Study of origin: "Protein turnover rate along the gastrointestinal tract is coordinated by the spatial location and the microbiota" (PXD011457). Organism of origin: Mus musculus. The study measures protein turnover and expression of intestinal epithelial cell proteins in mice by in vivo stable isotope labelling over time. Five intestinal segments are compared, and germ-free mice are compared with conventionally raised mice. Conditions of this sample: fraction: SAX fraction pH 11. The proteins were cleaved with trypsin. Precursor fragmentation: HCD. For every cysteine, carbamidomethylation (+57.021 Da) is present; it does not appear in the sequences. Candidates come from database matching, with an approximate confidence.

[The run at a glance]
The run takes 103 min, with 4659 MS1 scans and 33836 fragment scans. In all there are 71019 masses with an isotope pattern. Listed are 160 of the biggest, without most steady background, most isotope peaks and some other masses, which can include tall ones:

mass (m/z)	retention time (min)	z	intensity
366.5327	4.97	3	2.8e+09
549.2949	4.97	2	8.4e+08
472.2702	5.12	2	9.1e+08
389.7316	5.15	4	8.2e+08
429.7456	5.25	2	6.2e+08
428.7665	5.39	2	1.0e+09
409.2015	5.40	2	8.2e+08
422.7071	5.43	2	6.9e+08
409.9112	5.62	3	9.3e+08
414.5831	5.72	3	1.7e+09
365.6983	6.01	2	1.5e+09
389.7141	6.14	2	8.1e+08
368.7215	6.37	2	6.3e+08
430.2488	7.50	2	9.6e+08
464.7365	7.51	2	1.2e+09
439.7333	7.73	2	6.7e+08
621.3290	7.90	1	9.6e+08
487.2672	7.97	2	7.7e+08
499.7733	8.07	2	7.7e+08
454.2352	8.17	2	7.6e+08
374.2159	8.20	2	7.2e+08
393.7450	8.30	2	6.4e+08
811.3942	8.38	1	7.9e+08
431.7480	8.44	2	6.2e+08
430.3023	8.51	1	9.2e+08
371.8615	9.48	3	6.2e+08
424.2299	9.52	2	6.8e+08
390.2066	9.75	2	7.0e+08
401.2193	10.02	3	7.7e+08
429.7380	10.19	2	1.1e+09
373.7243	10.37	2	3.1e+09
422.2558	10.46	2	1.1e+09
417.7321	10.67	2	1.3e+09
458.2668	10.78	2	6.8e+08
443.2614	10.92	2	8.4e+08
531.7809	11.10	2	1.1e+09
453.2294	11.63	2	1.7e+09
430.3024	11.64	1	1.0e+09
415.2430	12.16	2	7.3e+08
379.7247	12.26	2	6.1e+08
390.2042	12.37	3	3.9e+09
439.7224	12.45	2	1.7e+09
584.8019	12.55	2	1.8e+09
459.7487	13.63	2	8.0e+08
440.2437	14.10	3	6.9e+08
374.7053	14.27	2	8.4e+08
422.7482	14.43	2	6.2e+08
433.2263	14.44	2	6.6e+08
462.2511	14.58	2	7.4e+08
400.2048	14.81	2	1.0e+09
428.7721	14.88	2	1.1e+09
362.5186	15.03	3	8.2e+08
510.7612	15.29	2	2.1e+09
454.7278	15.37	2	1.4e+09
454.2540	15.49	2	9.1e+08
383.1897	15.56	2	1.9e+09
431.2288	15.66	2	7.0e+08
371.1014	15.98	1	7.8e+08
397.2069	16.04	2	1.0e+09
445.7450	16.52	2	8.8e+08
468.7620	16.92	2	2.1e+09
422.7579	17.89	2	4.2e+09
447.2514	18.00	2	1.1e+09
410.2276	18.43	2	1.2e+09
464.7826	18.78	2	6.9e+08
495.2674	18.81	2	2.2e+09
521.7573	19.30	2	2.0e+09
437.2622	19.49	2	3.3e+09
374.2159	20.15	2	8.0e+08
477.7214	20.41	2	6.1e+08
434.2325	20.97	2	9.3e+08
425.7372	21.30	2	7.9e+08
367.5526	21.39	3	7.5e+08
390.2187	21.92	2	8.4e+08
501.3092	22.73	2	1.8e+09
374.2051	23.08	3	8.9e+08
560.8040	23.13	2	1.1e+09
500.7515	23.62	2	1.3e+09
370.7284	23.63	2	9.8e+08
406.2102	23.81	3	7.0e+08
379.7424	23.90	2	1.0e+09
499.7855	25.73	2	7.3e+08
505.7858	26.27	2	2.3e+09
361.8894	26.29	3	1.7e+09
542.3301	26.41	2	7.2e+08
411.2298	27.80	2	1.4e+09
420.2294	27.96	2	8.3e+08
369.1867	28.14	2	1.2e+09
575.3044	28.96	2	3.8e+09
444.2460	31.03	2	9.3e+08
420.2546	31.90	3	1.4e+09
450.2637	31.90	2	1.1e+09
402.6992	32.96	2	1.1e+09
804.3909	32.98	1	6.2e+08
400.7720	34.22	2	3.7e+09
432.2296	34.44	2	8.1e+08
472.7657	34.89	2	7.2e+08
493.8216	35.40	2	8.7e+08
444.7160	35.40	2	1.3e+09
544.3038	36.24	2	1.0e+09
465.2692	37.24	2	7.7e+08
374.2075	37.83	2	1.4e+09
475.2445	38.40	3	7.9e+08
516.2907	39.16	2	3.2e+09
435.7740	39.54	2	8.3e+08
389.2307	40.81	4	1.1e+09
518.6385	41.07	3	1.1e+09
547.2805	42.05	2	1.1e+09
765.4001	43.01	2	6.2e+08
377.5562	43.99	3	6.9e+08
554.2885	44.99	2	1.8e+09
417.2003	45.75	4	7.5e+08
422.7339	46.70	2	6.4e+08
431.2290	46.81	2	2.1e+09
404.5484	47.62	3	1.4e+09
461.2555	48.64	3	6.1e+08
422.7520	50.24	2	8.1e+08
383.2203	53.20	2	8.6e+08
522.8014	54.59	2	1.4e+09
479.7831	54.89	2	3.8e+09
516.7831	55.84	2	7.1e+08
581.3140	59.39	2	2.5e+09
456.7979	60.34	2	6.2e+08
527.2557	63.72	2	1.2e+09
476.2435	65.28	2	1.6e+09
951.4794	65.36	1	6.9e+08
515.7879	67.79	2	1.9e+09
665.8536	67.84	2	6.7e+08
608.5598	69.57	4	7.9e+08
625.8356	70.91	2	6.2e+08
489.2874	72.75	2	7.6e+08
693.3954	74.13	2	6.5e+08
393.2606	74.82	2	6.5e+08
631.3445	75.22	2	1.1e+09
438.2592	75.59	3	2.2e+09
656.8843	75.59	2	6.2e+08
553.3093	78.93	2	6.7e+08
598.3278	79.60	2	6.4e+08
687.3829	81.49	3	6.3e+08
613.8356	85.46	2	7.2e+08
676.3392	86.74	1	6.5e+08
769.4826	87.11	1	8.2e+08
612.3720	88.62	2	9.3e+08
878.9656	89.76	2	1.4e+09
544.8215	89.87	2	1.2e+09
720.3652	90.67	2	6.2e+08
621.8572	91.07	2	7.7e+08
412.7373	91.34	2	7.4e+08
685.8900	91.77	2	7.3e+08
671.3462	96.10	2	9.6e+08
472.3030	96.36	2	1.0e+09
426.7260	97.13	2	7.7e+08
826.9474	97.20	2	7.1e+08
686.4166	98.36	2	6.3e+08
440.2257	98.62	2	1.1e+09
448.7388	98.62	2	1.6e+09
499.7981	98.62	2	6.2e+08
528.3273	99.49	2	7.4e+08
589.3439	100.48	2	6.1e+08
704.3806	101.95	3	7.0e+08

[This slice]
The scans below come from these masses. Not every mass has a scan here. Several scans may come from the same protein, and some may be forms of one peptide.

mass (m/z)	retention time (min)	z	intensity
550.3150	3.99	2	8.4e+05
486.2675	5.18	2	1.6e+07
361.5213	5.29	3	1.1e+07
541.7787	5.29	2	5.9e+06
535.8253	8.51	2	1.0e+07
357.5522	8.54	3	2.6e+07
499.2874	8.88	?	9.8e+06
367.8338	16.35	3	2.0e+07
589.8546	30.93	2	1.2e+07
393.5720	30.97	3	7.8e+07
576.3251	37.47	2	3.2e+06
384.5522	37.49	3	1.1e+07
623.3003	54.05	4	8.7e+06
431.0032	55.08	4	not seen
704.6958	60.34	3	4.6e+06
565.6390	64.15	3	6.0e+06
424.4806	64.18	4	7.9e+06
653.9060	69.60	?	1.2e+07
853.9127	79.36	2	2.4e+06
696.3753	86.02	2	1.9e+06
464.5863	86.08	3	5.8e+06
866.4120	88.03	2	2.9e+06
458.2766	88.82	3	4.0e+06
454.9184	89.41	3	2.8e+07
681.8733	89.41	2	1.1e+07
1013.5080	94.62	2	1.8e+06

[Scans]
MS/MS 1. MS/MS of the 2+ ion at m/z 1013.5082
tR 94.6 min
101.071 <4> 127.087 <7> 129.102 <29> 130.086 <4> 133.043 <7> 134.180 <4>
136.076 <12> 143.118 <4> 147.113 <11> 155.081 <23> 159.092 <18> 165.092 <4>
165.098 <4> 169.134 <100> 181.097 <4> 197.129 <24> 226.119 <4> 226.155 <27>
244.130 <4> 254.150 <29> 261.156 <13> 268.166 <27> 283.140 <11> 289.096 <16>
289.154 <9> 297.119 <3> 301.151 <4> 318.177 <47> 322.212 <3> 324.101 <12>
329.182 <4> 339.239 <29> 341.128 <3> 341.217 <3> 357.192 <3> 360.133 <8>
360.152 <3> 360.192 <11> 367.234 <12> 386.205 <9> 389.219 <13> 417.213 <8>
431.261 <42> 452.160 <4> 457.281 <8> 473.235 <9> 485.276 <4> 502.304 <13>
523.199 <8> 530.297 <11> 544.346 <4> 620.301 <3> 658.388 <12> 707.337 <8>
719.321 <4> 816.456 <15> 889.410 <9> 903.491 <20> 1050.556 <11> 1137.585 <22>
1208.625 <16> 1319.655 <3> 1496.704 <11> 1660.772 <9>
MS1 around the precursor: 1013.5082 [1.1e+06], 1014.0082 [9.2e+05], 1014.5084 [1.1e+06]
Peptide matches:
  LGPVYCQASFSGTNIIGNK [0.99]
From: Glucocorticoid receptor (Nr3c1, P06537)
Marked peaks: imm Q (101.071), y1-H2O (129.102), y1-NH3 (130.086), imm C(cam) (133.043), imm Y (136.076), a2 (143.118), y1 (147.113), y2-NH3 (244.130), internal GPV (254.150), y2 (261.156), b3 (268.166), y3-NH3 (301.151), y3 (318.177), internal TNI (329.182), a4 (339.239), internal NII (341.217), internal CQA (360.133), internal SGTN (360.152), internal PVY (360.192), b4 (367.234), internal GTNI (386.205), internal GPVY (417.213), y4 (431.261), internal YCQ (452.160), a5 (502.304), internal YCQA (523.199), b5 (530.297), y5 (544.346), y6 (658.388), internal PVYCQA (719.321), y8 (816.456), y9 (903.491), y10 (1050.556), y11 (1137.585), y12 (1208.625), y13-NH3 (1319.655), y14 (1496.704)

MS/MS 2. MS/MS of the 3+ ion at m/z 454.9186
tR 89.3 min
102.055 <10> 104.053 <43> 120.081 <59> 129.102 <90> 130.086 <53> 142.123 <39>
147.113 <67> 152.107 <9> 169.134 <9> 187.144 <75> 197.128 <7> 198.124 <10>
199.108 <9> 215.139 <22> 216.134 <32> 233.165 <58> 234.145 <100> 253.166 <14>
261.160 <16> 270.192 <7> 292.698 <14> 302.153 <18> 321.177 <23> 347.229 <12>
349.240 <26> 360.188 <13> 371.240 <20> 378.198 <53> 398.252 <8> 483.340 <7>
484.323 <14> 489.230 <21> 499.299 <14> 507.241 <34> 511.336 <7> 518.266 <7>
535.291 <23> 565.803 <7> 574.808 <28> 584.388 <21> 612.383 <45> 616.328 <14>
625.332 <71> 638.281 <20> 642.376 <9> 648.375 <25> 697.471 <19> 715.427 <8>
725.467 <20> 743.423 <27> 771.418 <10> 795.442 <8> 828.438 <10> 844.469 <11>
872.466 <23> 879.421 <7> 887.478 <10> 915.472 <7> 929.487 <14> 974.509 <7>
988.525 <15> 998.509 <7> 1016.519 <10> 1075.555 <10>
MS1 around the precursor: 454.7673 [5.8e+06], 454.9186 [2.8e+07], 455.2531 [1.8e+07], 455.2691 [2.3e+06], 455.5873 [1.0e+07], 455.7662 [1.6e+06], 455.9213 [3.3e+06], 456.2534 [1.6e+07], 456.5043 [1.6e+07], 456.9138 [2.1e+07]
Peptide matches:
  ITLRQLMEGSSK [0.99]
From: 3-hydroxyisobutyryl-CoA hydrolase, mitochondrial (Hibch, Q8QZS1)
Marked peaks: imm E (102.055), imm M (104.053), y1-H2O (129.102), y1-NH3 (130.086), y1 (147.113), a2 (187.144), b2-H2O (197.128), b2 (215.139), y2-H2O (216.134), y2 (234.145), internal LR (270.192), y3 (321.177), y4-H2O (360.188), internal TLR (371.240), y4 (378.198), internal LRQ (398.252), b4 (484.323), y5-H2O (489.230), internal TLRQ (499.299), y5 (507.241), internal LRQL (511.336), y9^2 (518.266), y10-H2O^2 (565.803), y10^2 (574.808), a5 (584.388), b5 (612.383), y11-H2O^2 (616.328), y11^2 (625.332), y6 (638.281), a6 (697.471), b6 (725.467), y8 (879.421)

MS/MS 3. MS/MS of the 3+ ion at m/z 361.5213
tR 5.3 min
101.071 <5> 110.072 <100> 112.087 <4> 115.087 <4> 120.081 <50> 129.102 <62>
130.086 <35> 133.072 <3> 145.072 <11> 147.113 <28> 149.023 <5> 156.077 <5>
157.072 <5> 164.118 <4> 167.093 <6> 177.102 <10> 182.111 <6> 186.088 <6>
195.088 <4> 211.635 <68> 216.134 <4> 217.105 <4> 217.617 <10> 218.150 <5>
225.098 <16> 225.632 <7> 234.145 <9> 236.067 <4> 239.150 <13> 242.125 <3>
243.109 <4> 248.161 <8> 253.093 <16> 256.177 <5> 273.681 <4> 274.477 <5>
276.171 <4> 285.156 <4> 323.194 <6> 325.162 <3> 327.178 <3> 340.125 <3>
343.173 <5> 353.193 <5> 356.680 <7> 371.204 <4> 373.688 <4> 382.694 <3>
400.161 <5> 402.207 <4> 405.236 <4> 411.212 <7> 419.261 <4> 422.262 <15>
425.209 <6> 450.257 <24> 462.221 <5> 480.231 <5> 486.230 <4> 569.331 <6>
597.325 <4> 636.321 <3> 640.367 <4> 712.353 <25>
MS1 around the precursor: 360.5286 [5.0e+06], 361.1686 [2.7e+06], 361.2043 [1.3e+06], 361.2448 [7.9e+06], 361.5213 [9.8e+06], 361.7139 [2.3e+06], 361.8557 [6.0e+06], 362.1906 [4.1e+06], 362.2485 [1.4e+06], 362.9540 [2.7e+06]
Peptide matches:
  VRGHFDHSK [0.99]
From: Surfeit locus protein 1 (Surf1, P09925)
Marked peaks: imm H (110.072), imm R-NH3 (112.087), b2-NH3^2 (120.081), y1-H2O (129.102), y1-NH3 (130.086), y1 (147.113), internal GH-CO (167.093), y3-H2O^2 (177.102), internal GH (195.088), y2-H2O (216.134), internal HS (225.098), b4^2 (225.632), y2 (234.145), b2-NH3 (239.150), internal DH (253.093), b2 (256.177), internal DHS (340.125), y3-H2O (353.193), b6^2 (356.680), y3 (371.204), internal HFD (400.161), a4 (422.262), b7^2 (425.209), b4 (450.257), y4 (486.230), a5 (569.331), b5 (597.325), b6 (712.353)

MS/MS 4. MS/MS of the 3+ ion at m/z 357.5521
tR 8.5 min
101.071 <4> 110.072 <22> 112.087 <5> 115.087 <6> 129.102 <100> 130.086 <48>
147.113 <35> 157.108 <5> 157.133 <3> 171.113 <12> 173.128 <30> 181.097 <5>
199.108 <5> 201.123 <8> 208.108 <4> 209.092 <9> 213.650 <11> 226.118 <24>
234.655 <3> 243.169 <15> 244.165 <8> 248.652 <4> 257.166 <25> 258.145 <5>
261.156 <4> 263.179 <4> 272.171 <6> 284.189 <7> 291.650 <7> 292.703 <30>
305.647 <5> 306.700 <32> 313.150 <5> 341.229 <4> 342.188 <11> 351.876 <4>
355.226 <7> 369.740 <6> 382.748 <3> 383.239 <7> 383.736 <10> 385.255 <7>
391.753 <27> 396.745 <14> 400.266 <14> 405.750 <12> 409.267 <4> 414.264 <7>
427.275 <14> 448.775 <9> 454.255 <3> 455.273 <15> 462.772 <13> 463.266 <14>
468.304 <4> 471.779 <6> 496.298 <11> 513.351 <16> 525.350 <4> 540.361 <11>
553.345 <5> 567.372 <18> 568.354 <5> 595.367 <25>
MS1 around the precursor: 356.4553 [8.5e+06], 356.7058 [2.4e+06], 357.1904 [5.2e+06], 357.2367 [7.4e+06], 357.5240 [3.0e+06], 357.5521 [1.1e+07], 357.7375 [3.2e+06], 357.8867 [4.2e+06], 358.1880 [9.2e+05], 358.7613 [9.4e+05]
Peptide matches:
  RLRSVPTNK [0.99]
From: ADP-ribosylation factor GTPase-activating protein 3 (Arfgap3, Q9D8S3)
Marked peaks: imm R-NH3 (112.087), y1-H2O (129.102), y1-NH3 (130.086), y1 (147.113), b3^2 (213.650), b4-NH3^2 (248.652), b4^2 (257.166), y2 (261.156), b5^2 (306.700), internal PTN (313.150), precursor-NH3^3 (351.876), b6^2 (355.226), b7-H2O^2 (396.745), b7^2 (405.750), b3-NH3 (409.267), b8-NH3^2 (454.255), b8^2 (462.772), b4-NH3 (496.298), b5-NH3 (595.367)

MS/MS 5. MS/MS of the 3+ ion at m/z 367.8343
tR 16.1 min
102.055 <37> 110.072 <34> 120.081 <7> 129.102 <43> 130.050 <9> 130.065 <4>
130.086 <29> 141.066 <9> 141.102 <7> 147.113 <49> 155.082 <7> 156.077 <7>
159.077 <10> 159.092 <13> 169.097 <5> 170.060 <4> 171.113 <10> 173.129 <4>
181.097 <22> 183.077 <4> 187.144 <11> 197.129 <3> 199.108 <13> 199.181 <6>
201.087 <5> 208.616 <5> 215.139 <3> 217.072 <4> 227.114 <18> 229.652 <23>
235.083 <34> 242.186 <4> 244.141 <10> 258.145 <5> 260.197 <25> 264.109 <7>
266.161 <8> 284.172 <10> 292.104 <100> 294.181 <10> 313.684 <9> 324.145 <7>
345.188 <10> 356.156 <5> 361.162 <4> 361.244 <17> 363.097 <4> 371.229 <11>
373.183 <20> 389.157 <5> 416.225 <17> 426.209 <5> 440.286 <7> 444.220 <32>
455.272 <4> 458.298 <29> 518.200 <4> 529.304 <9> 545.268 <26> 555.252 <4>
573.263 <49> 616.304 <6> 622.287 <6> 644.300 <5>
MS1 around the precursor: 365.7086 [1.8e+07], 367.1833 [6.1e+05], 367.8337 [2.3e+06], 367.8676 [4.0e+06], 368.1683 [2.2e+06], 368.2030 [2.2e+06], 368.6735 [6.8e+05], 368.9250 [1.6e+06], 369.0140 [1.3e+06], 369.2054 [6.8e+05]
Peptide matches: not identified
Part of the spectrum fits: SREAEAPTLK (3+, m/z 367.87): y1 (147.113), b2 (244.141), y2 (260.197), y3 (361.244), b3 (373.183), b4 (444.220), y4 (458.298), b5 (573.263), b6 (644.300)

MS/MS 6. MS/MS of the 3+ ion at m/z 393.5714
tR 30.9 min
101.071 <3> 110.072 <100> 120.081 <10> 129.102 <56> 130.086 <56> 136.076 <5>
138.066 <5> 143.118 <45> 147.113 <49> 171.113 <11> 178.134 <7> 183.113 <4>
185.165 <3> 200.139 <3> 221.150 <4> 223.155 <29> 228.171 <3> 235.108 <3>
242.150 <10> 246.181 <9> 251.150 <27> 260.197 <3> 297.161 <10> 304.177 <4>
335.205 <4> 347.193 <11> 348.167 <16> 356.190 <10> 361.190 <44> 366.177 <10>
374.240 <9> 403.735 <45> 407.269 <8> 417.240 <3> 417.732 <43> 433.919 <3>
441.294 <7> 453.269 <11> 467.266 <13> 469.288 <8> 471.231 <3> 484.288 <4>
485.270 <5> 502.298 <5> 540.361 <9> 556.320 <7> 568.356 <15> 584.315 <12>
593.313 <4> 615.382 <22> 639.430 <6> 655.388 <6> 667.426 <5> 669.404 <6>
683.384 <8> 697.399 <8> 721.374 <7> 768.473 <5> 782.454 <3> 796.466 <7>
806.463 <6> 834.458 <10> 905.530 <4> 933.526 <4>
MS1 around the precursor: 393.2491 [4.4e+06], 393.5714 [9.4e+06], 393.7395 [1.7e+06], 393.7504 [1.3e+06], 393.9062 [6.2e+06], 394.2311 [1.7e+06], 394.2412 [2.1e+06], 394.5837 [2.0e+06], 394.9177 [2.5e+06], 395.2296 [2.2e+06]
Peptide matches:
  HLDARQIVVK [0.99]
From: DnaJ homolog subfamily A member 2 (Dnaja2, Q9QYJ0)
Marked peaks: imm Q (101.071), imm H (110.072), y1-H2O (129.102), y1-NH3 (130.086), y1 (147.113), a2 (223.155), y2-H2O (228.171), internal QI (242.150), y2 (246.181), b2 (251.150), b5^2 (297.161), b3-H2O (348.167), b6^2 (361.190), b3 (366.177), y7^2 (407.269), b7^2 (417.732), b8^2 (467.266), internal ARQI (469.288), internal DARQ (471.231), b5 (593.313), b6 (721.374), a7 (806.463), b7 (834.458), a8 (905.530), b8 (933.526)

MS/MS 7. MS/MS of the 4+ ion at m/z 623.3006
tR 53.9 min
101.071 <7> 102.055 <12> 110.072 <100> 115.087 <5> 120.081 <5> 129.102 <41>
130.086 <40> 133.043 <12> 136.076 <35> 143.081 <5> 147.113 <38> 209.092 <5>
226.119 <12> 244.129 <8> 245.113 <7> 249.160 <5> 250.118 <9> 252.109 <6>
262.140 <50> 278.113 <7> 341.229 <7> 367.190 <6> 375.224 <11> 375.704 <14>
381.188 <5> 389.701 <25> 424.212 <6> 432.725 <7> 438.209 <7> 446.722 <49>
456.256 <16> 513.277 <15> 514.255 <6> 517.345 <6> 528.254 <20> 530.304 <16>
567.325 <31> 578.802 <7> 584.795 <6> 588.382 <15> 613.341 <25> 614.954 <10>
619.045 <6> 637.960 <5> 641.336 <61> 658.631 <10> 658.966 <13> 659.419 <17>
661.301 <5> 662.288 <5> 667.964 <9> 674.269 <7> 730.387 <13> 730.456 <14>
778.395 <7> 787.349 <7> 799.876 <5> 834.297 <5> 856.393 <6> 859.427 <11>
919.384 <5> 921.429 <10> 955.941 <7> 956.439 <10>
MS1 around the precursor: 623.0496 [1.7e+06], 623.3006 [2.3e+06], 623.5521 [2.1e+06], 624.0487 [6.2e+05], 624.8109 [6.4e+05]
Peptide matches:
  RAVEGQHNYLCAGRNDCIIDK isolated at M+1 [0.99]
From: Glucocorticoid receptor (Nr3c1, P06537)
Marked peaks: imm Q (101.071), imm E (102.055), imm H (110.072), y1-H2O (129.102), y1-NH3 (130.086), imm C(cam) (133.043), imm Y (136.076), y1 (147.113), y2-H2O (244.129), y2-NH3 (245.113), internal NY-CO (250.118), internal HN (252.109), y2 (262.140), internal NY (278.113), y3 (375.224), b7-NH3^2 (381.188), b7^2 (389.701), b8-NH3^2 (438.209), b8^2 (446.722), b4 (456.256), b5 (513.277), b9^2 (528.254), b10^2 (584.795), a6 (613.341), b6 (641.336), y11^2 (661.301), b17^3 (667.964), b7 (778.395), y14^2 (856.393), b16^2 (921.429)

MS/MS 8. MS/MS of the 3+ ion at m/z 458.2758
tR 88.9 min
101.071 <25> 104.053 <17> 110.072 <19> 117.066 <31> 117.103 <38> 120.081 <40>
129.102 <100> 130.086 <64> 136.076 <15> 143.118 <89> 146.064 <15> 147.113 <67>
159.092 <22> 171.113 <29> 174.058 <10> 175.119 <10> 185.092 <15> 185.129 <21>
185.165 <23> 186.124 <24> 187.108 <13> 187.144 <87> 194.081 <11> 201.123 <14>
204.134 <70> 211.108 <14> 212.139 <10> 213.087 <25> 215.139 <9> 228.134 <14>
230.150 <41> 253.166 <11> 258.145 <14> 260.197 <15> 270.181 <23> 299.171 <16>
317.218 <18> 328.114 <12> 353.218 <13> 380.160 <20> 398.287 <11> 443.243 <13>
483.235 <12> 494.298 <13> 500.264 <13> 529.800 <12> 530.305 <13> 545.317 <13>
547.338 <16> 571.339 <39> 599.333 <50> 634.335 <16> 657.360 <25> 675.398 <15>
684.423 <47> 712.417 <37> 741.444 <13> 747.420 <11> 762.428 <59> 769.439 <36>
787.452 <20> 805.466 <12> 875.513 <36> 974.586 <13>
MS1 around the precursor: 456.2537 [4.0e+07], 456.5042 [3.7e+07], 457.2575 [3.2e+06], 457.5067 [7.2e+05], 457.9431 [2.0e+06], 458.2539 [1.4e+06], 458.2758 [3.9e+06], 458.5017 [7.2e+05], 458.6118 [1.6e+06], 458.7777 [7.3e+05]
Peptide matches:
  VQGLVISQMLRK isolated at M+1 [0.99]
From: Vacuolar protein sorting-associated protein 51 homolog (Vps51, Q3UVL4)
Marked peaks: imm Q (101.071), imm M (104.053), y1-H2O (129.102), y1-NH3 (130.086), y1 (147.113), b2-NH3 (211.108), b2 (228.134), y3-H2O (398.287), y4 (547.338), y5 (675.398), y6 (762.428), y7 (875.513), y8 (974.586)

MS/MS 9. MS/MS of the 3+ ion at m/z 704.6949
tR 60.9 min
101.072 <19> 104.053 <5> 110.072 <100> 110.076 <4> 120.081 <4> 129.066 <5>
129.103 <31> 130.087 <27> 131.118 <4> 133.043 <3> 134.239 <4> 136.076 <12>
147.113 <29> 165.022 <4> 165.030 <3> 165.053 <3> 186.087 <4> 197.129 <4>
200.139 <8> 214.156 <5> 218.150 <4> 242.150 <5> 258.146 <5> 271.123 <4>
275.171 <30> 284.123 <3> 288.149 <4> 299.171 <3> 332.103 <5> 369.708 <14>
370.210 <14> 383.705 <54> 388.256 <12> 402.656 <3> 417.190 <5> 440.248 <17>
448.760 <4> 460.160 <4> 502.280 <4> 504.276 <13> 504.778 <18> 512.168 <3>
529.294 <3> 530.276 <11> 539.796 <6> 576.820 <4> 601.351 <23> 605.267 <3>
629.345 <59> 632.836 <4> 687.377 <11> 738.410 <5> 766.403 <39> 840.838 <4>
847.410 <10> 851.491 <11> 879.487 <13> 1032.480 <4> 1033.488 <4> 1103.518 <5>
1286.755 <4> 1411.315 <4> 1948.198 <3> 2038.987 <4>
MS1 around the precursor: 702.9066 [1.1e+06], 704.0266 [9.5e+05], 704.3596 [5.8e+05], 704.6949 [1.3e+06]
Peptide matches: no reliable match

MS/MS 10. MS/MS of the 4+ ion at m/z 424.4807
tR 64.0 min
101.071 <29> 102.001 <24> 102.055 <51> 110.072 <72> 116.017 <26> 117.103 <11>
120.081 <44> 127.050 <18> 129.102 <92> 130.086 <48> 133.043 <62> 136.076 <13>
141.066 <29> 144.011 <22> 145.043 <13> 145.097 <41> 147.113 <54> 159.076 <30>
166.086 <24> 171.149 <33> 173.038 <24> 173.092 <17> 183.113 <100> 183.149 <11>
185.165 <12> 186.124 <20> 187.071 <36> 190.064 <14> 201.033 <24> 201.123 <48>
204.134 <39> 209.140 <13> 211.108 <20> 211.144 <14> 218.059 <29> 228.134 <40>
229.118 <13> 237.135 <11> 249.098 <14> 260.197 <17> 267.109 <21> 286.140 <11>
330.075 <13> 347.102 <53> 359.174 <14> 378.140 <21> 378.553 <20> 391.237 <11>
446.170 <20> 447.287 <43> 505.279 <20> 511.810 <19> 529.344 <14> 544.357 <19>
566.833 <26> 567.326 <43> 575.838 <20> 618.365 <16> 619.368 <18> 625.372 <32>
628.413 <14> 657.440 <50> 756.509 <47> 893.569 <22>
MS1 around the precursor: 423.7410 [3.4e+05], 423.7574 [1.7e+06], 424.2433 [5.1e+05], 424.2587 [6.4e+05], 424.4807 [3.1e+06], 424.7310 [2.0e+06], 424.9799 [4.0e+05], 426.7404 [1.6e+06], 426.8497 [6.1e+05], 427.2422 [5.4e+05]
Peptide matches:
  CGEVVQEHVIRALGK [0.99]
From: Filamin-binding LIM protein 1 (Fblim1, Q71FD7)
Marked peaks: imm Q (101.071), imm E (102.055), imm H (110.072), y1-H2O (129.102), y1-NH3 (130.086), a1 (133.043), y1 (147.113), y2-H2O (186.124), a2 (190.064), y2 (204.134), b2 (218.059), internal GEV (286.140), b3 (347.102), b4 (446.170), y8^2 (447.287), y9^2 (511.810), y5 (544.357), y10-H2O^2 (566.833), y10-NH3^2 (567.326), y10^2 (575.838), y11^2 (625.372), y6 (657.440), y7 (756.509), y8 (893.569)

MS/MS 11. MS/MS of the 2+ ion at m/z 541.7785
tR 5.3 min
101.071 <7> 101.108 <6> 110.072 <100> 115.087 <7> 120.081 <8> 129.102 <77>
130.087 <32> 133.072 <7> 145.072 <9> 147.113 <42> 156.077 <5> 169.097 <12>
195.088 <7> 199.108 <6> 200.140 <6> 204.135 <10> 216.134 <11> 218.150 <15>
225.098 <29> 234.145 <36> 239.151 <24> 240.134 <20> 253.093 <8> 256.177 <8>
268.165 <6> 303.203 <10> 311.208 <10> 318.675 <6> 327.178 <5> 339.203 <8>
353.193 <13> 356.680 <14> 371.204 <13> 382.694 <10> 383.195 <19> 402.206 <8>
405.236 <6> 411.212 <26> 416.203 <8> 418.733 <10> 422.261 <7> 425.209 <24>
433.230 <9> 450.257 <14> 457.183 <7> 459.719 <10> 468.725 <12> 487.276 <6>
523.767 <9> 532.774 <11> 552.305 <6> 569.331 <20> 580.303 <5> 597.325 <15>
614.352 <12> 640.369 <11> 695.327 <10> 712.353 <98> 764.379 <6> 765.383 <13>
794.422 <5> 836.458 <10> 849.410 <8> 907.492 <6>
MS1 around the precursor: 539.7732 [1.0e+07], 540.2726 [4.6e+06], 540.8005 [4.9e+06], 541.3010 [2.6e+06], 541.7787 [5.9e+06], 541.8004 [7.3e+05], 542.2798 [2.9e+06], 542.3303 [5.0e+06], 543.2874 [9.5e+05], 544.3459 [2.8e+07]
The same neutral mass as scan 3, at another charge and at about the same time. Shared peaks include scan 3's b4, b5, b6, b6^2, b7^2, y1, y2 and y3.
Peptide matches:
  VRGHFDHSK [0.99]
From: Surfeit locus protein 1 (Surf1, P09925)
Marked peaks: imm K (101.108), imm H (110.072), imm F (120.081), y1-H2O (129.102), y1-NH3 (130.087), y1 (147.113), internal GH (195.088), y2-H2O (216.134), internal HS (225.098), y2 (234.145), b2-NH3 (239.151), internal DH (253.093), b2 (256.177), y3-H2O (353.193), b6^2 (356.680), y3 (371.204), b7-H2O^2 (416.203), a4 (422.261), b7^2 (425.209), b4-NH3 (433.230), b4 (450.257), internal GHFD (457.183), b8-H2O^2 (459.719), b8^2 (468.725), precursor-H2O^2 (532.774), a5 (569.331), b5-NH3 (580.303), b5 (597.325), b6-NH3 (695.327), b6 (712.353), b7 (849.410)

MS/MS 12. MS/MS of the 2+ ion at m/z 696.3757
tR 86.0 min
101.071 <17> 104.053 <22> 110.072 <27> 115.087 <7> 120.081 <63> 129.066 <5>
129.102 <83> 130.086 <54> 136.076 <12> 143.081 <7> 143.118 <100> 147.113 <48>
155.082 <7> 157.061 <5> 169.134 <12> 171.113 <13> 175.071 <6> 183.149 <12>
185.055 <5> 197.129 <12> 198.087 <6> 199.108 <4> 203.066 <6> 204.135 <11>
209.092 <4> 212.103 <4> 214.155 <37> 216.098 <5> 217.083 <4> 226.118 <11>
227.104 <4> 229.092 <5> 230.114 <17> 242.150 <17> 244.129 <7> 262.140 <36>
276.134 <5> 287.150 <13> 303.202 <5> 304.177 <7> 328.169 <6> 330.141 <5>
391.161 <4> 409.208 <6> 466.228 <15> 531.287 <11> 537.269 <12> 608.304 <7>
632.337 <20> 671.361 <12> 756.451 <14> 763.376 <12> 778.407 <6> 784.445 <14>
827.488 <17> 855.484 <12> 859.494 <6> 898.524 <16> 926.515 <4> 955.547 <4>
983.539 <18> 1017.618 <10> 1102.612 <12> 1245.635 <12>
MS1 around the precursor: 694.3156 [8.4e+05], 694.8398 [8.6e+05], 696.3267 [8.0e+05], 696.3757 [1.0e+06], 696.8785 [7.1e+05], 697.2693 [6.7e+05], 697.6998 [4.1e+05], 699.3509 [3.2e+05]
Peptide matches:
  FRNPVGIAAGFDK [0.99]
From: Dihydroorotate dehydrogenase (quinone), mitochondrial (Dhodh, O35435)
Marked peaks: imm F (120.081), y1-H2O (129.102), y1-NH3 (130.086), y1 (147.113), internal GIA (242.150), y2-H2O (244.129), y2 (262.140), internal AGF (276.134), b2-NH3 (287.150), b2 (304.177), internal AGFD (391.161), y3 (409.208), y4 (466.228), y5 (537.269), y6 (608.304), b6 (671.361), a7 (756.451), y8 (778.407), b7 (784.445), a8 (827.488), b8 (855.484), a9 (898.524), b9 (926.515), a10 (955.547), b10 (983.539), b12 (1245.635)

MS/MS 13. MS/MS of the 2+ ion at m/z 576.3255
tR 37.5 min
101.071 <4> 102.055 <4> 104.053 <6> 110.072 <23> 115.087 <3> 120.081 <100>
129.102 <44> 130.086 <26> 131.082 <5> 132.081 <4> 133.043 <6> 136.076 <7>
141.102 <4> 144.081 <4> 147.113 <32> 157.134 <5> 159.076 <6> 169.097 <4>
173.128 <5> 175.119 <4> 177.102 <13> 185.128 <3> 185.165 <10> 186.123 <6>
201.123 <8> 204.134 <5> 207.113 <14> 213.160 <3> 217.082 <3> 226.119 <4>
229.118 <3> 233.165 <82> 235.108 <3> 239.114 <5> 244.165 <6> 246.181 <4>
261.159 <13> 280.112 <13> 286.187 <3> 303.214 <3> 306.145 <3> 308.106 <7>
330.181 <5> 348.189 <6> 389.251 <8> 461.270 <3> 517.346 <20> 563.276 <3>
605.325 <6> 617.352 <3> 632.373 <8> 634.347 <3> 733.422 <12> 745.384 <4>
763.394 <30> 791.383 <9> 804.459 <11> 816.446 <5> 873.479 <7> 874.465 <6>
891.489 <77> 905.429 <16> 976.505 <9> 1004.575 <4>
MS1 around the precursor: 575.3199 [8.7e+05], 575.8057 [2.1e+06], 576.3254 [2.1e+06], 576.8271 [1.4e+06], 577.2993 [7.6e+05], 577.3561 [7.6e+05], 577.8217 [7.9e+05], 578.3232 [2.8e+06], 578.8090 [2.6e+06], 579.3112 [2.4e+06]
Peptide matches:
  FISATDTIRK [0.99]
From: Vacuolar protein sorting-associated protein 51 homolog (Vps51, Q3UVL4)
Marked peaks: imm F (120.081), y1-H2O (129.102), y1-NH3 (130.086), internal SA-CO (131.082), y1 (147.113), internal SA (159.076), internal IS-CO (173.128), internal IS (201.123), internal TD (217.082), a2 (233.165), b2 (261.159), y2-NH3 (286.187), y2 (303.214), b3-H2O (330.181), b3 (348.189), y4 (517.346), y5 (632.373), y6 (733.422), y7 (804.459), y8-H2O (873.479), y8-NH3 (874.465), y8 (891.489), y9 (1004.575)

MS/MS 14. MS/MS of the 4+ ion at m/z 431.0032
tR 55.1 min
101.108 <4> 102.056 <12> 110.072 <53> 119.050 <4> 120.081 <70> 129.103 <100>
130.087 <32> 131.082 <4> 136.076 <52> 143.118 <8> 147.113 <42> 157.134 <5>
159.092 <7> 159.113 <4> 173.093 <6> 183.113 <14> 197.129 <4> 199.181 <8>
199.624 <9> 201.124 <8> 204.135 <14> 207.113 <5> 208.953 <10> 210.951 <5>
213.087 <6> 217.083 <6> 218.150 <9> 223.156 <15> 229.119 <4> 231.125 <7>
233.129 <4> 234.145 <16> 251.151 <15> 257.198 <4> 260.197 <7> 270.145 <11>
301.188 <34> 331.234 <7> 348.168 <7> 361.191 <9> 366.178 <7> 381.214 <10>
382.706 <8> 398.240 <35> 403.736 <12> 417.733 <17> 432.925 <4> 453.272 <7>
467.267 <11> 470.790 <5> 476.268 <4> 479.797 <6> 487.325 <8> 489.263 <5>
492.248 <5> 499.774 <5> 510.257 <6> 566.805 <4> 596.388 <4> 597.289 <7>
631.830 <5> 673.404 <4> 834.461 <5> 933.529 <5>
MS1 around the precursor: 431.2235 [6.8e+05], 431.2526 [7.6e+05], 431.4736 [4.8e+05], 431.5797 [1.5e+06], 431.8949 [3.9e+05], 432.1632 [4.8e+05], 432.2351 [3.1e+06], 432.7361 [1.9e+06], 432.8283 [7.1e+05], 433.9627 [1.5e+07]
Compared with scan 6, this peptide measures about 542.29 Da heavier. The peaks in common include scan 6's b2, b3, b6^2, b7, b7^2, b8, b8^2 and y1.
Peptide matches:
  HLDARQIVVKYPPGK [0.99]
From: DnaJ homolog subfamily A member 2 (Dnaja2, Q9QYJ0)
Marked peaks: imm K (101.108), imm H (110.072), y1-H2O (129.103), y1-NH3 (130.087), imm Y (136.076), y1 (147.113), y4^2 (199.624), internal LD-CO (201.124), y2 (204.135), a2 (223.156), internal LD (229.119), b2 (251.151), y3 (301.188), b3-H2O (348.168), b6^2 (361.191), b3 (366.178), y4-NH3 (381.214), y4 (398.240), b7^2 (417.733), b8^2 (467.267), b7 (834.461), b8 (933.529)

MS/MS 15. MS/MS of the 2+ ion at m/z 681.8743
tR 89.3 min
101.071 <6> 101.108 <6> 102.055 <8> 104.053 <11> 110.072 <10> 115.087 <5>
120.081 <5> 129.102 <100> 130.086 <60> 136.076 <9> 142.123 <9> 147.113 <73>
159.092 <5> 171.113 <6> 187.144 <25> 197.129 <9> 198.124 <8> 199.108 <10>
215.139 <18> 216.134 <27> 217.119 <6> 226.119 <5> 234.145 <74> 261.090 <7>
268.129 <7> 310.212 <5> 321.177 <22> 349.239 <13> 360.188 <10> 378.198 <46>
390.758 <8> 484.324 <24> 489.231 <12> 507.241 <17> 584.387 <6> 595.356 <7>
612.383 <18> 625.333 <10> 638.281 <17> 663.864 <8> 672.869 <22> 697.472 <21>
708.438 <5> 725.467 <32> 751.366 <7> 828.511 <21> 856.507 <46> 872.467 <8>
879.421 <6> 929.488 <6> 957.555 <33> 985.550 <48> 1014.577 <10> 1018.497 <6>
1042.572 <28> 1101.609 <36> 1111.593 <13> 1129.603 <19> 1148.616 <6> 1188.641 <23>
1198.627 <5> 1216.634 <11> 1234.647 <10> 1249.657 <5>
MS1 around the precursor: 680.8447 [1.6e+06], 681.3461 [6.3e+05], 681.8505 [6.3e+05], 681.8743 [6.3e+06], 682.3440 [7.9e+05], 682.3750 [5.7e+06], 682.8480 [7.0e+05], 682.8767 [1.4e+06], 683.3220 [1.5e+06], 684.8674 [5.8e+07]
Same neutral mass as scan 2, at another charge and at about the same time. Shared peaks include that scan's y1, y2, y3, y4, y5, y6, y8 and y11^2.
Peptide matches:
  ITLRQLMEGSSK [0.99]
From: 3-hydroxyisobutyryl-CoA hydrolase, mitochondrial (Hibch, Q8QZS1)
Marked peaks: imm Q (101.071), imm K (101.108), imm E (102.055), imm M (104.053), y1-H2O (129.102), y1-NH3 (130.086), y1 (147.113), a2 (187.144), b2-H2O (197.129), b2 (215.139), y2-H2O (216.134), y2-NH3 (217.119), y2 (234.145), internal ME (261.090), b3-H2O (310.212), y3 (321.177), y4-H2O (360.188), y4 (378.198), b4 (484.324), y5-H2O (489.231), y5 (507.241), a5 (584.387), b5-NH3 (595.356), b5 (612.383), y11^2 (625.333), y6 (638.281), precursor-H2O^2 (672.869), a6 (697.472), b6-NH3 (708.438), b6 (725.467), y7 (751.366), a7 (828.511), b7 (856.507), y8 (879.421), a8 (957.555), b8 (985.550), a9 (1014.577), y9-NH3 (1018.497), b9 (1042.572), a10 (1101.609), b10-H2O (1111.593), b10 (1129.603), y10 (1148.616), a11 (1188.641), b11-H2O (1198.627), b11 (1216.634), y11 (1249.657)

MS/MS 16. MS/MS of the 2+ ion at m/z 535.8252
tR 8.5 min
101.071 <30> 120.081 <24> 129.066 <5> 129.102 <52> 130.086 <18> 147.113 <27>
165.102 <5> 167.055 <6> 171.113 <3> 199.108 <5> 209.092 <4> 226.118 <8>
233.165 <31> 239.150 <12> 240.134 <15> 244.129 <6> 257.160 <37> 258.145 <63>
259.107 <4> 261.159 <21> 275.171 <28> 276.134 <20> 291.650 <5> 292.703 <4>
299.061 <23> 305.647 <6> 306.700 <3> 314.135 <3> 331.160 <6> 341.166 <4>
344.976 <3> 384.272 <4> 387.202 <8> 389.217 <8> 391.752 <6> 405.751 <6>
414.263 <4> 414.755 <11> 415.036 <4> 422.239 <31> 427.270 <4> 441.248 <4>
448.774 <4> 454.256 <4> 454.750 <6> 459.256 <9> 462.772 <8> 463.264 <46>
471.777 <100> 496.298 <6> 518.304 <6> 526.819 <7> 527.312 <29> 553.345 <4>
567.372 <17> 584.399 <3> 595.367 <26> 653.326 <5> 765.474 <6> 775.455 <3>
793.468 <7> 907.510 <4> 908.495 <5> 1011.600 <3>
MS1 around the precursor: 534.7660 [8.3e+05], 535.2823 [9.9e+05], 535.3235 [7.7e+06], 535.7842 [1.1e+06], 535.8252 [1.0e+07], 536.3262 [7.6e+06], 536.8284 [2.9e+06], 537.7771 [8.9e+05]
Same neutral mass as scan 4, in a different charge state and at about the same time. Shared peaks include scan 4's b5^2, b7^2, b8^2, y1 and y2.
Peptide matches:
  RLRSVPTNK [0.90]
From: ADP-ribosylation factor GTPase-activating protein 3 (Arfgap3, Q9D8S3)
Marked peaks: y1-H2O (129.102), y1-NH3 (130.086), y1 (147.113), y2-NH3 (244.129), y2 (261.159), b5^2 (306.700), b7^2 (405.751), y4-H2O (441.248), b8-NH3^2 (454.256), y4 (459.256), b8^2 (462.772), b4-NH3 (496.298), precursor-H2O^2 (526.819), precursor-NH3^2 (527.312), b5-NH3 (595.367), b7-NH3 (793.468), b8-NH3 (907.510)

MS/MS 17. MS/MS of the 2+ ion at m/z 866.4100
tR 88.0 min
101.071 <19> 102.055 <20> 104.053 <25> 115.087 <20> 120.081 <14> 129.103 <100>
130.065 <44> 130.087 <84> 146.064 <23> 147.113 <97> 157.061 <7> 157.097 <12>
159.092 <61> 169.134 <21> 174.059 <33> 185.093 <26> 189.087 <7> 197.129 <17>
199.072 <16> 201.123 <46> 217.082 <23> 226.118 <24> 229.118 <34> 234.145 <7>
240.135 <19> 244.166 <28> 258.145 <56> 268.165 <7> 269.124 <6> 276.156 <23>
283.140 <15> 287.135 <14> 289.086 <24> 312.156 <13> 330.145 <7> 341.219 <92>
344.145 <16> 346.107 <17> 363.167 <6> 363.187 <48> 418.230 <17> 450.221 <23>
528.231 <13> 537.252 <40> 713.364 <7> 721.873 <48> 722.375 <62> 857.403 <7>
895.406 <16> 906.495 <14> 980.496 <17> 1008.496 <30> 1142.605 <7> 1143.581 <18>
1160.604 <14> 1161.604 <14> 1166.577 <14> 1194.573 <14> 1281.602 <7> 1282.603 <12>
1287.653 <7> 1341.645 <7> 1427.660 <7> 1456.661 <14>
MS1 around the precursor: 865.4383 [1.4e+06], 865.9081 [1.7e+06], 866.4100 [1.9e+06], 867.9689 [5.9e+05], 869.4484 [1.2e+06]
Peptide matches:
  [Carbamyl]-MDGPQPRALWSSSEK [0.80]
  something unlisted [0.20]
From: Sulfotransferase 2B1 (Sult2b1, O35400), if the peptide is right
Marked peaks: imm Q (101.071), imm E (102.055), imm M (104.053), y1-H2O (129.103), y1-NH3 (130.087), y1 (147.113), imm W (159.092), y2-H2O (258.145), y2 (276.156), internal GPQ (283.140), y3 (363.187), y4 (450.221), y5 (537.252), y13-NH3^2 (713.364), y13^2 (721.873), y13^2 isotope (722.375), precursor-H2O^2 (857.403), y10-H2O (1142.605), y10-NH3 (1143.581), y10 (1160.604), y10 isotope (1161.604), b11 (1282.603), b13 (1456.661)

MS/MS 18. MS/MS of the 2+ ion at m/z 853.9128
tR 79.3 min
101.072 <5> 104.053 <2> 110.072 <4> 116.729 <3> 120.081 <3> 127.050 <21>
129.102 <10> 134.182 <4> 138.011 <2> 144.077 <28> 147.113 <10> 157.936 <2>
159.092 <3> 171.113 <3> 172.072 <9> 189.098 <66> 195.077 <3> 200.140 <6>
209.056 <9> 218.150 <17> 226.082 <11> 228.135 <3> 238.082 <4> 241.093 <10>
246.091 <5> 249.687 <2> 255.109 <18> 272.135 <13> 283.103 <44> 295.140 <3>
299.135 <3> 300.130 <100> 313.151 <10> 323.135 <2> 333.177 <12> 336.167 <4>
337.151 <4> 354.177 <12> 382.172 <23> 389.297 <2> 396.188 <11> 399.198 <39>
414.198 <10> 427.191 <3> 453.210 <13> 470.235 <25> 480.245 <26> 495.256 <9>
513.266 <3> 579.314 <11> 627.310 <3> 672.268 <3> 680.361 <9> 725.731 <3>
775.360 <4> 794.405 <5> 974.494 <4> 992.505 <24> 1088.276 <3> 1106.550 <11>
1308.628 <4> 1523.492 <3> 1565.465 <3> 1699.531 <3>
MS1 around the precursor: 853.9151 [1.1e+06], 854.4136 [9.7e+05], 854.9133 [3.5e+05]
Peptide matches: unidentified

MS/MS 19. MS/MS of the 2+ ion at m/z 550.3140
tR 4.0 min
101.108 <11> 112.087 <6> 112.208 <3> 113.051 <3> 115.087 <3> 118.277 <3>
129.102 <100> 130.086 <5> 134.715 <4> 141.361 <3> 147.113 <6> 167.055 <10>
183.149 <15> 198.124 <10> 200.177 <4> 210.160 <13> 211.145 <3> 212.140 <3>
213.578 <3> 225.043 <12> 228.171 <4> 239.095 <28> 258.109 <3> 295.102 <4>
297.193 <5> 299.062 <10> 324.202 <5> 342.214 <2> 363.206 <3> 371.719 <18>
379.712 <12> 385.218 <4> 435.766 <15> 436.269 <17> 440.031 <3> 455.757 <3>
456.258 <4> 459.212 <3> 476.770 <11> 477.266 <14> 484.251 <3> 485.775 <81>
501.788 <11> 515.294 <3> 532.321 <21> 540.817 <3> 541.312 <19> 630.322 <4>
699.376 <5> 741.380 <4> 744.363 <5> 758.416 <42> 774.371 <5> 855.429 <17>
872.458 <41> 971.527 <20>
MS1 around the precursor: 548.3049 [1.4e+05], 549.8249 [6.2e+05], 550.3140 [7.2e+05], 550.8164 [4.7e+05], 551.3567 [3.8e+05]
Peptide matches:
  KVNPETRQK [0.99]
From: Surfeit locus protein 1 (Surf1, P09925)
Marked peaks: a1 (101.108), imm R-NH3 (112.087), y1-H2O (129.102), y1-NH3 (130.086), y1 (147.113), a2 (200.177), b2-H2O (210.160), b2-NH3 (211.145), b2 (228.171), b3-H2O (324.202), b3 (342.214), y6^2 (379.712), b8^2 (477.266), internal PETR (484.251), y4-NH3 (515.294), y4 (532.321), precursor-H2O^2 (541.312), y6 (758.416), y7-NH3 (855.429), y7 (872.458), y8 (971.527)

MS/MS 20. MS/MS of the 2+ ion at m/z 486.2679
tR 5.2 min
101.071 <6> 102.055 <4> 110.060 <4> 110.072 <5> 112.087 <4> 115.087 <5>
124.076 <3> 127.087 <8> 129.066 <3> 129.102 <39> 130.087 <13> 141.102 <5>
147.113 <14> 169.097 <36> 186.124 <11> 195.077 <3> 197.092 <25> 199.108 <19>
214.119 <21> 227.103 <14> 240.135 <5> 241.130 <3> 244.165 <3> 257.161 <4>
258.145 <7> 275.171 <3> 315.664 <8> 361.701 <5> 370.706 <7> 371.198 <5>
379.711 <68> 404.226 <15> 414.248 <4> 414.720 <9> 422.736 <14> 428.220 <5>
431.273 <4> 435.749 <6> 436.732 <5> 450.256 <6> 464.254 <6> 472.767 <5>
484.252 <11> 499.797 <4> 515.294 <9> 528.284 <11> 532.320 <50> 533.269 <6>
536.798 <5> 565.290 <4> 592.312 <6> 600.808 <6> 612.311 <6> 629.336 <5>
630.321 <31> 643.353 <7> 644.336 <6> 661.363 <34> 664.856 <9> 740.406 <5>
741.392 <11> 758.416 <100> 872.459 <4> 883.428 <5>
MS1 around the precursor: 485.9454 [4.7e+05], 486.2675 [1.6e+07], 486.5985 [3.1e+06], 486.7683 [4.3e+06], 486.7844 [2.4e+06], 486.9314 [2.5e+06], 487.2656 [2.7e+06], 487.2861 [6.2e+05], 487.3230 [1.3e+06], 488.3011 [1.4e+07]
Against scan 19, the neutral mass is about 128.09 Da lighter. Shared peaks include scan 19's y1, y4, y6, y6^2 and y7. Moved by the same mass: scan 19's b3 to 214.119 (b2 here).
Peptide matches:
  VNPETRQK [0.99]
From: Surfeit locus protein 1 (Surf1, P09925)
Marked peaks: imm Q (101.071), imm E (102.055), imm R-NH3 (112.087), y1-H2O (129.102), y1-NH3 (130.087), y1 (147.113), a2 (186.124), b2-NH3 (197.092), internal PE-CO (199.108), b2 (214.119), internal PE (227.103), y2-H2O (257.161), y2-NH3 (258.145), y2 (275.171), y6-H2O^2 (370.706), y6-NH3^2 (371.198), y6^2 (379.711), y3-NH3 (414.248), y7-NH3^2 (428.220), y3 (431.273), y7^2 (436.732), internal PETR (484.252), y4-NH3 (515.294), y4 (532.320), internal PETRQ (612.311), y5-H2O (643.353), y5-NH3 (644.336), y5 (661.363), y6-H2O (740.406), y6-NH3 (741.392), y6 (758.416), y7 (872.459)

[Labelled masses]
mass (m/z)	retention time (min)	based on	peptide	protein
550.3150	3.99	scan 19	KVNPETRQK	Surf1
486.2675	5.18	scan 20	VNPETRQK	Surf1
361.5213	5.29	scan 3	VRGHFDHSK	Surf1
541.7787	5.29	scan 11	VRGHFDHSK	Surf1
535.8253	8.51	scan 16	RLRSVPTNK	Arfgap3
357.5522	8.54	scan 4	RLRSVPTNK	Arfgap3
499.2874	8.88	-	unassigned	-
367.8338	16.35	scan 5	unassigned	-
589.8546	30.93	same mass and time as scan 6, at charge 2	HLDARQIVVK	Dnaja2
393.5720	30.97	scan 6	HLDARQIVVK	Dnaja2
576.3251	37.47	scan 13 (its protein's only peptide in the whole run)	FISATDTIRK	Vps51 (rests on one peptide)
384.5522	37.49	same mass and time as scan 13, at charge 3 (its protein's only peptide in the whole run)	FISATDTIRK	Vps51 (rests on one peptide)
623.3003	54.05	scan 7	RAVEGQHNYLCAGRNDCIIDK isolated at M+1	Nr3c1
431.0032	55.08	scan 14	HLDARQIVVKYPPGK	Dnaja2
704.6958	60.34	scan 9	unassigned	-
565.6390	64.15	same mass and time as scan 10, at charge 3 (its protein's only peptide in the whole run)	CGEVVQEHVIRALGK	Fblim1 (rests on one peptide)
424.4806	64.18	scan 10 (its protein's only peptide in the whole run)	CGEVVQEHVIRALGK	Fblim1 (rests on one peptide)
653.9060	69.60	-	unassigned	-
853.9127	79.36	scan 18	unassigned	-
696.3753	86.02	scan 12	FRNPVGIAAGFDK	Dhodh
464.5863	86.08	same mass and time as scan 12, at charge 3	FRNPVGIAAGFDK	Dhodh
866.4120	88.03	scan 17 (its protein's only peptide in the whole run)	[Carbamyl]-MDGPQPRALWSSSEK (uncertain)	Sult2b1, if the peptide is right (rests on one peptide)
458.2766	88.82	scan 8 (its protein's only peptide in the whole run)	VQGLVISQMLRK isolated at M+1	Vps51 (rests on one peptide)
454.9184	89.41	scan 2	ITLRQLMEGSSK	Hibch
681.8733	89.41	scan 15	ITLRQLMEGSSK	Hibch
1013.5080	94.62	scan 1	LGPVYCQASFSGTNIIGNK	Nr3c1

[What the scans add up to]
- Scans 1 and 7: 2 peptides of Glucocorticoid receptor (Nr3c1, P06537). These scans cover residues 314-332 and 463-483 of its 792 residues.
- Scans 3, 11, 19 and 20: 3 peptides of Surfeit locus protein 1 (Surf1, P09925). These scans cover residues 129-137 and 192-200 of its 306 residues.
- Scans 6 and 14: 2 peptides of DnaJ homolog subfamily A member 2 (Dnaja2, Q9QYJ0). These scans cover residues 288-302 of its 412 residues.
- Scans 8 and 13: 2 peptides of Vacuolar protein sorting-associated protein 51 homolog (Vps51, Q3UVL4). These scans cover residues 115-124 and 582-593 of its 782 residues.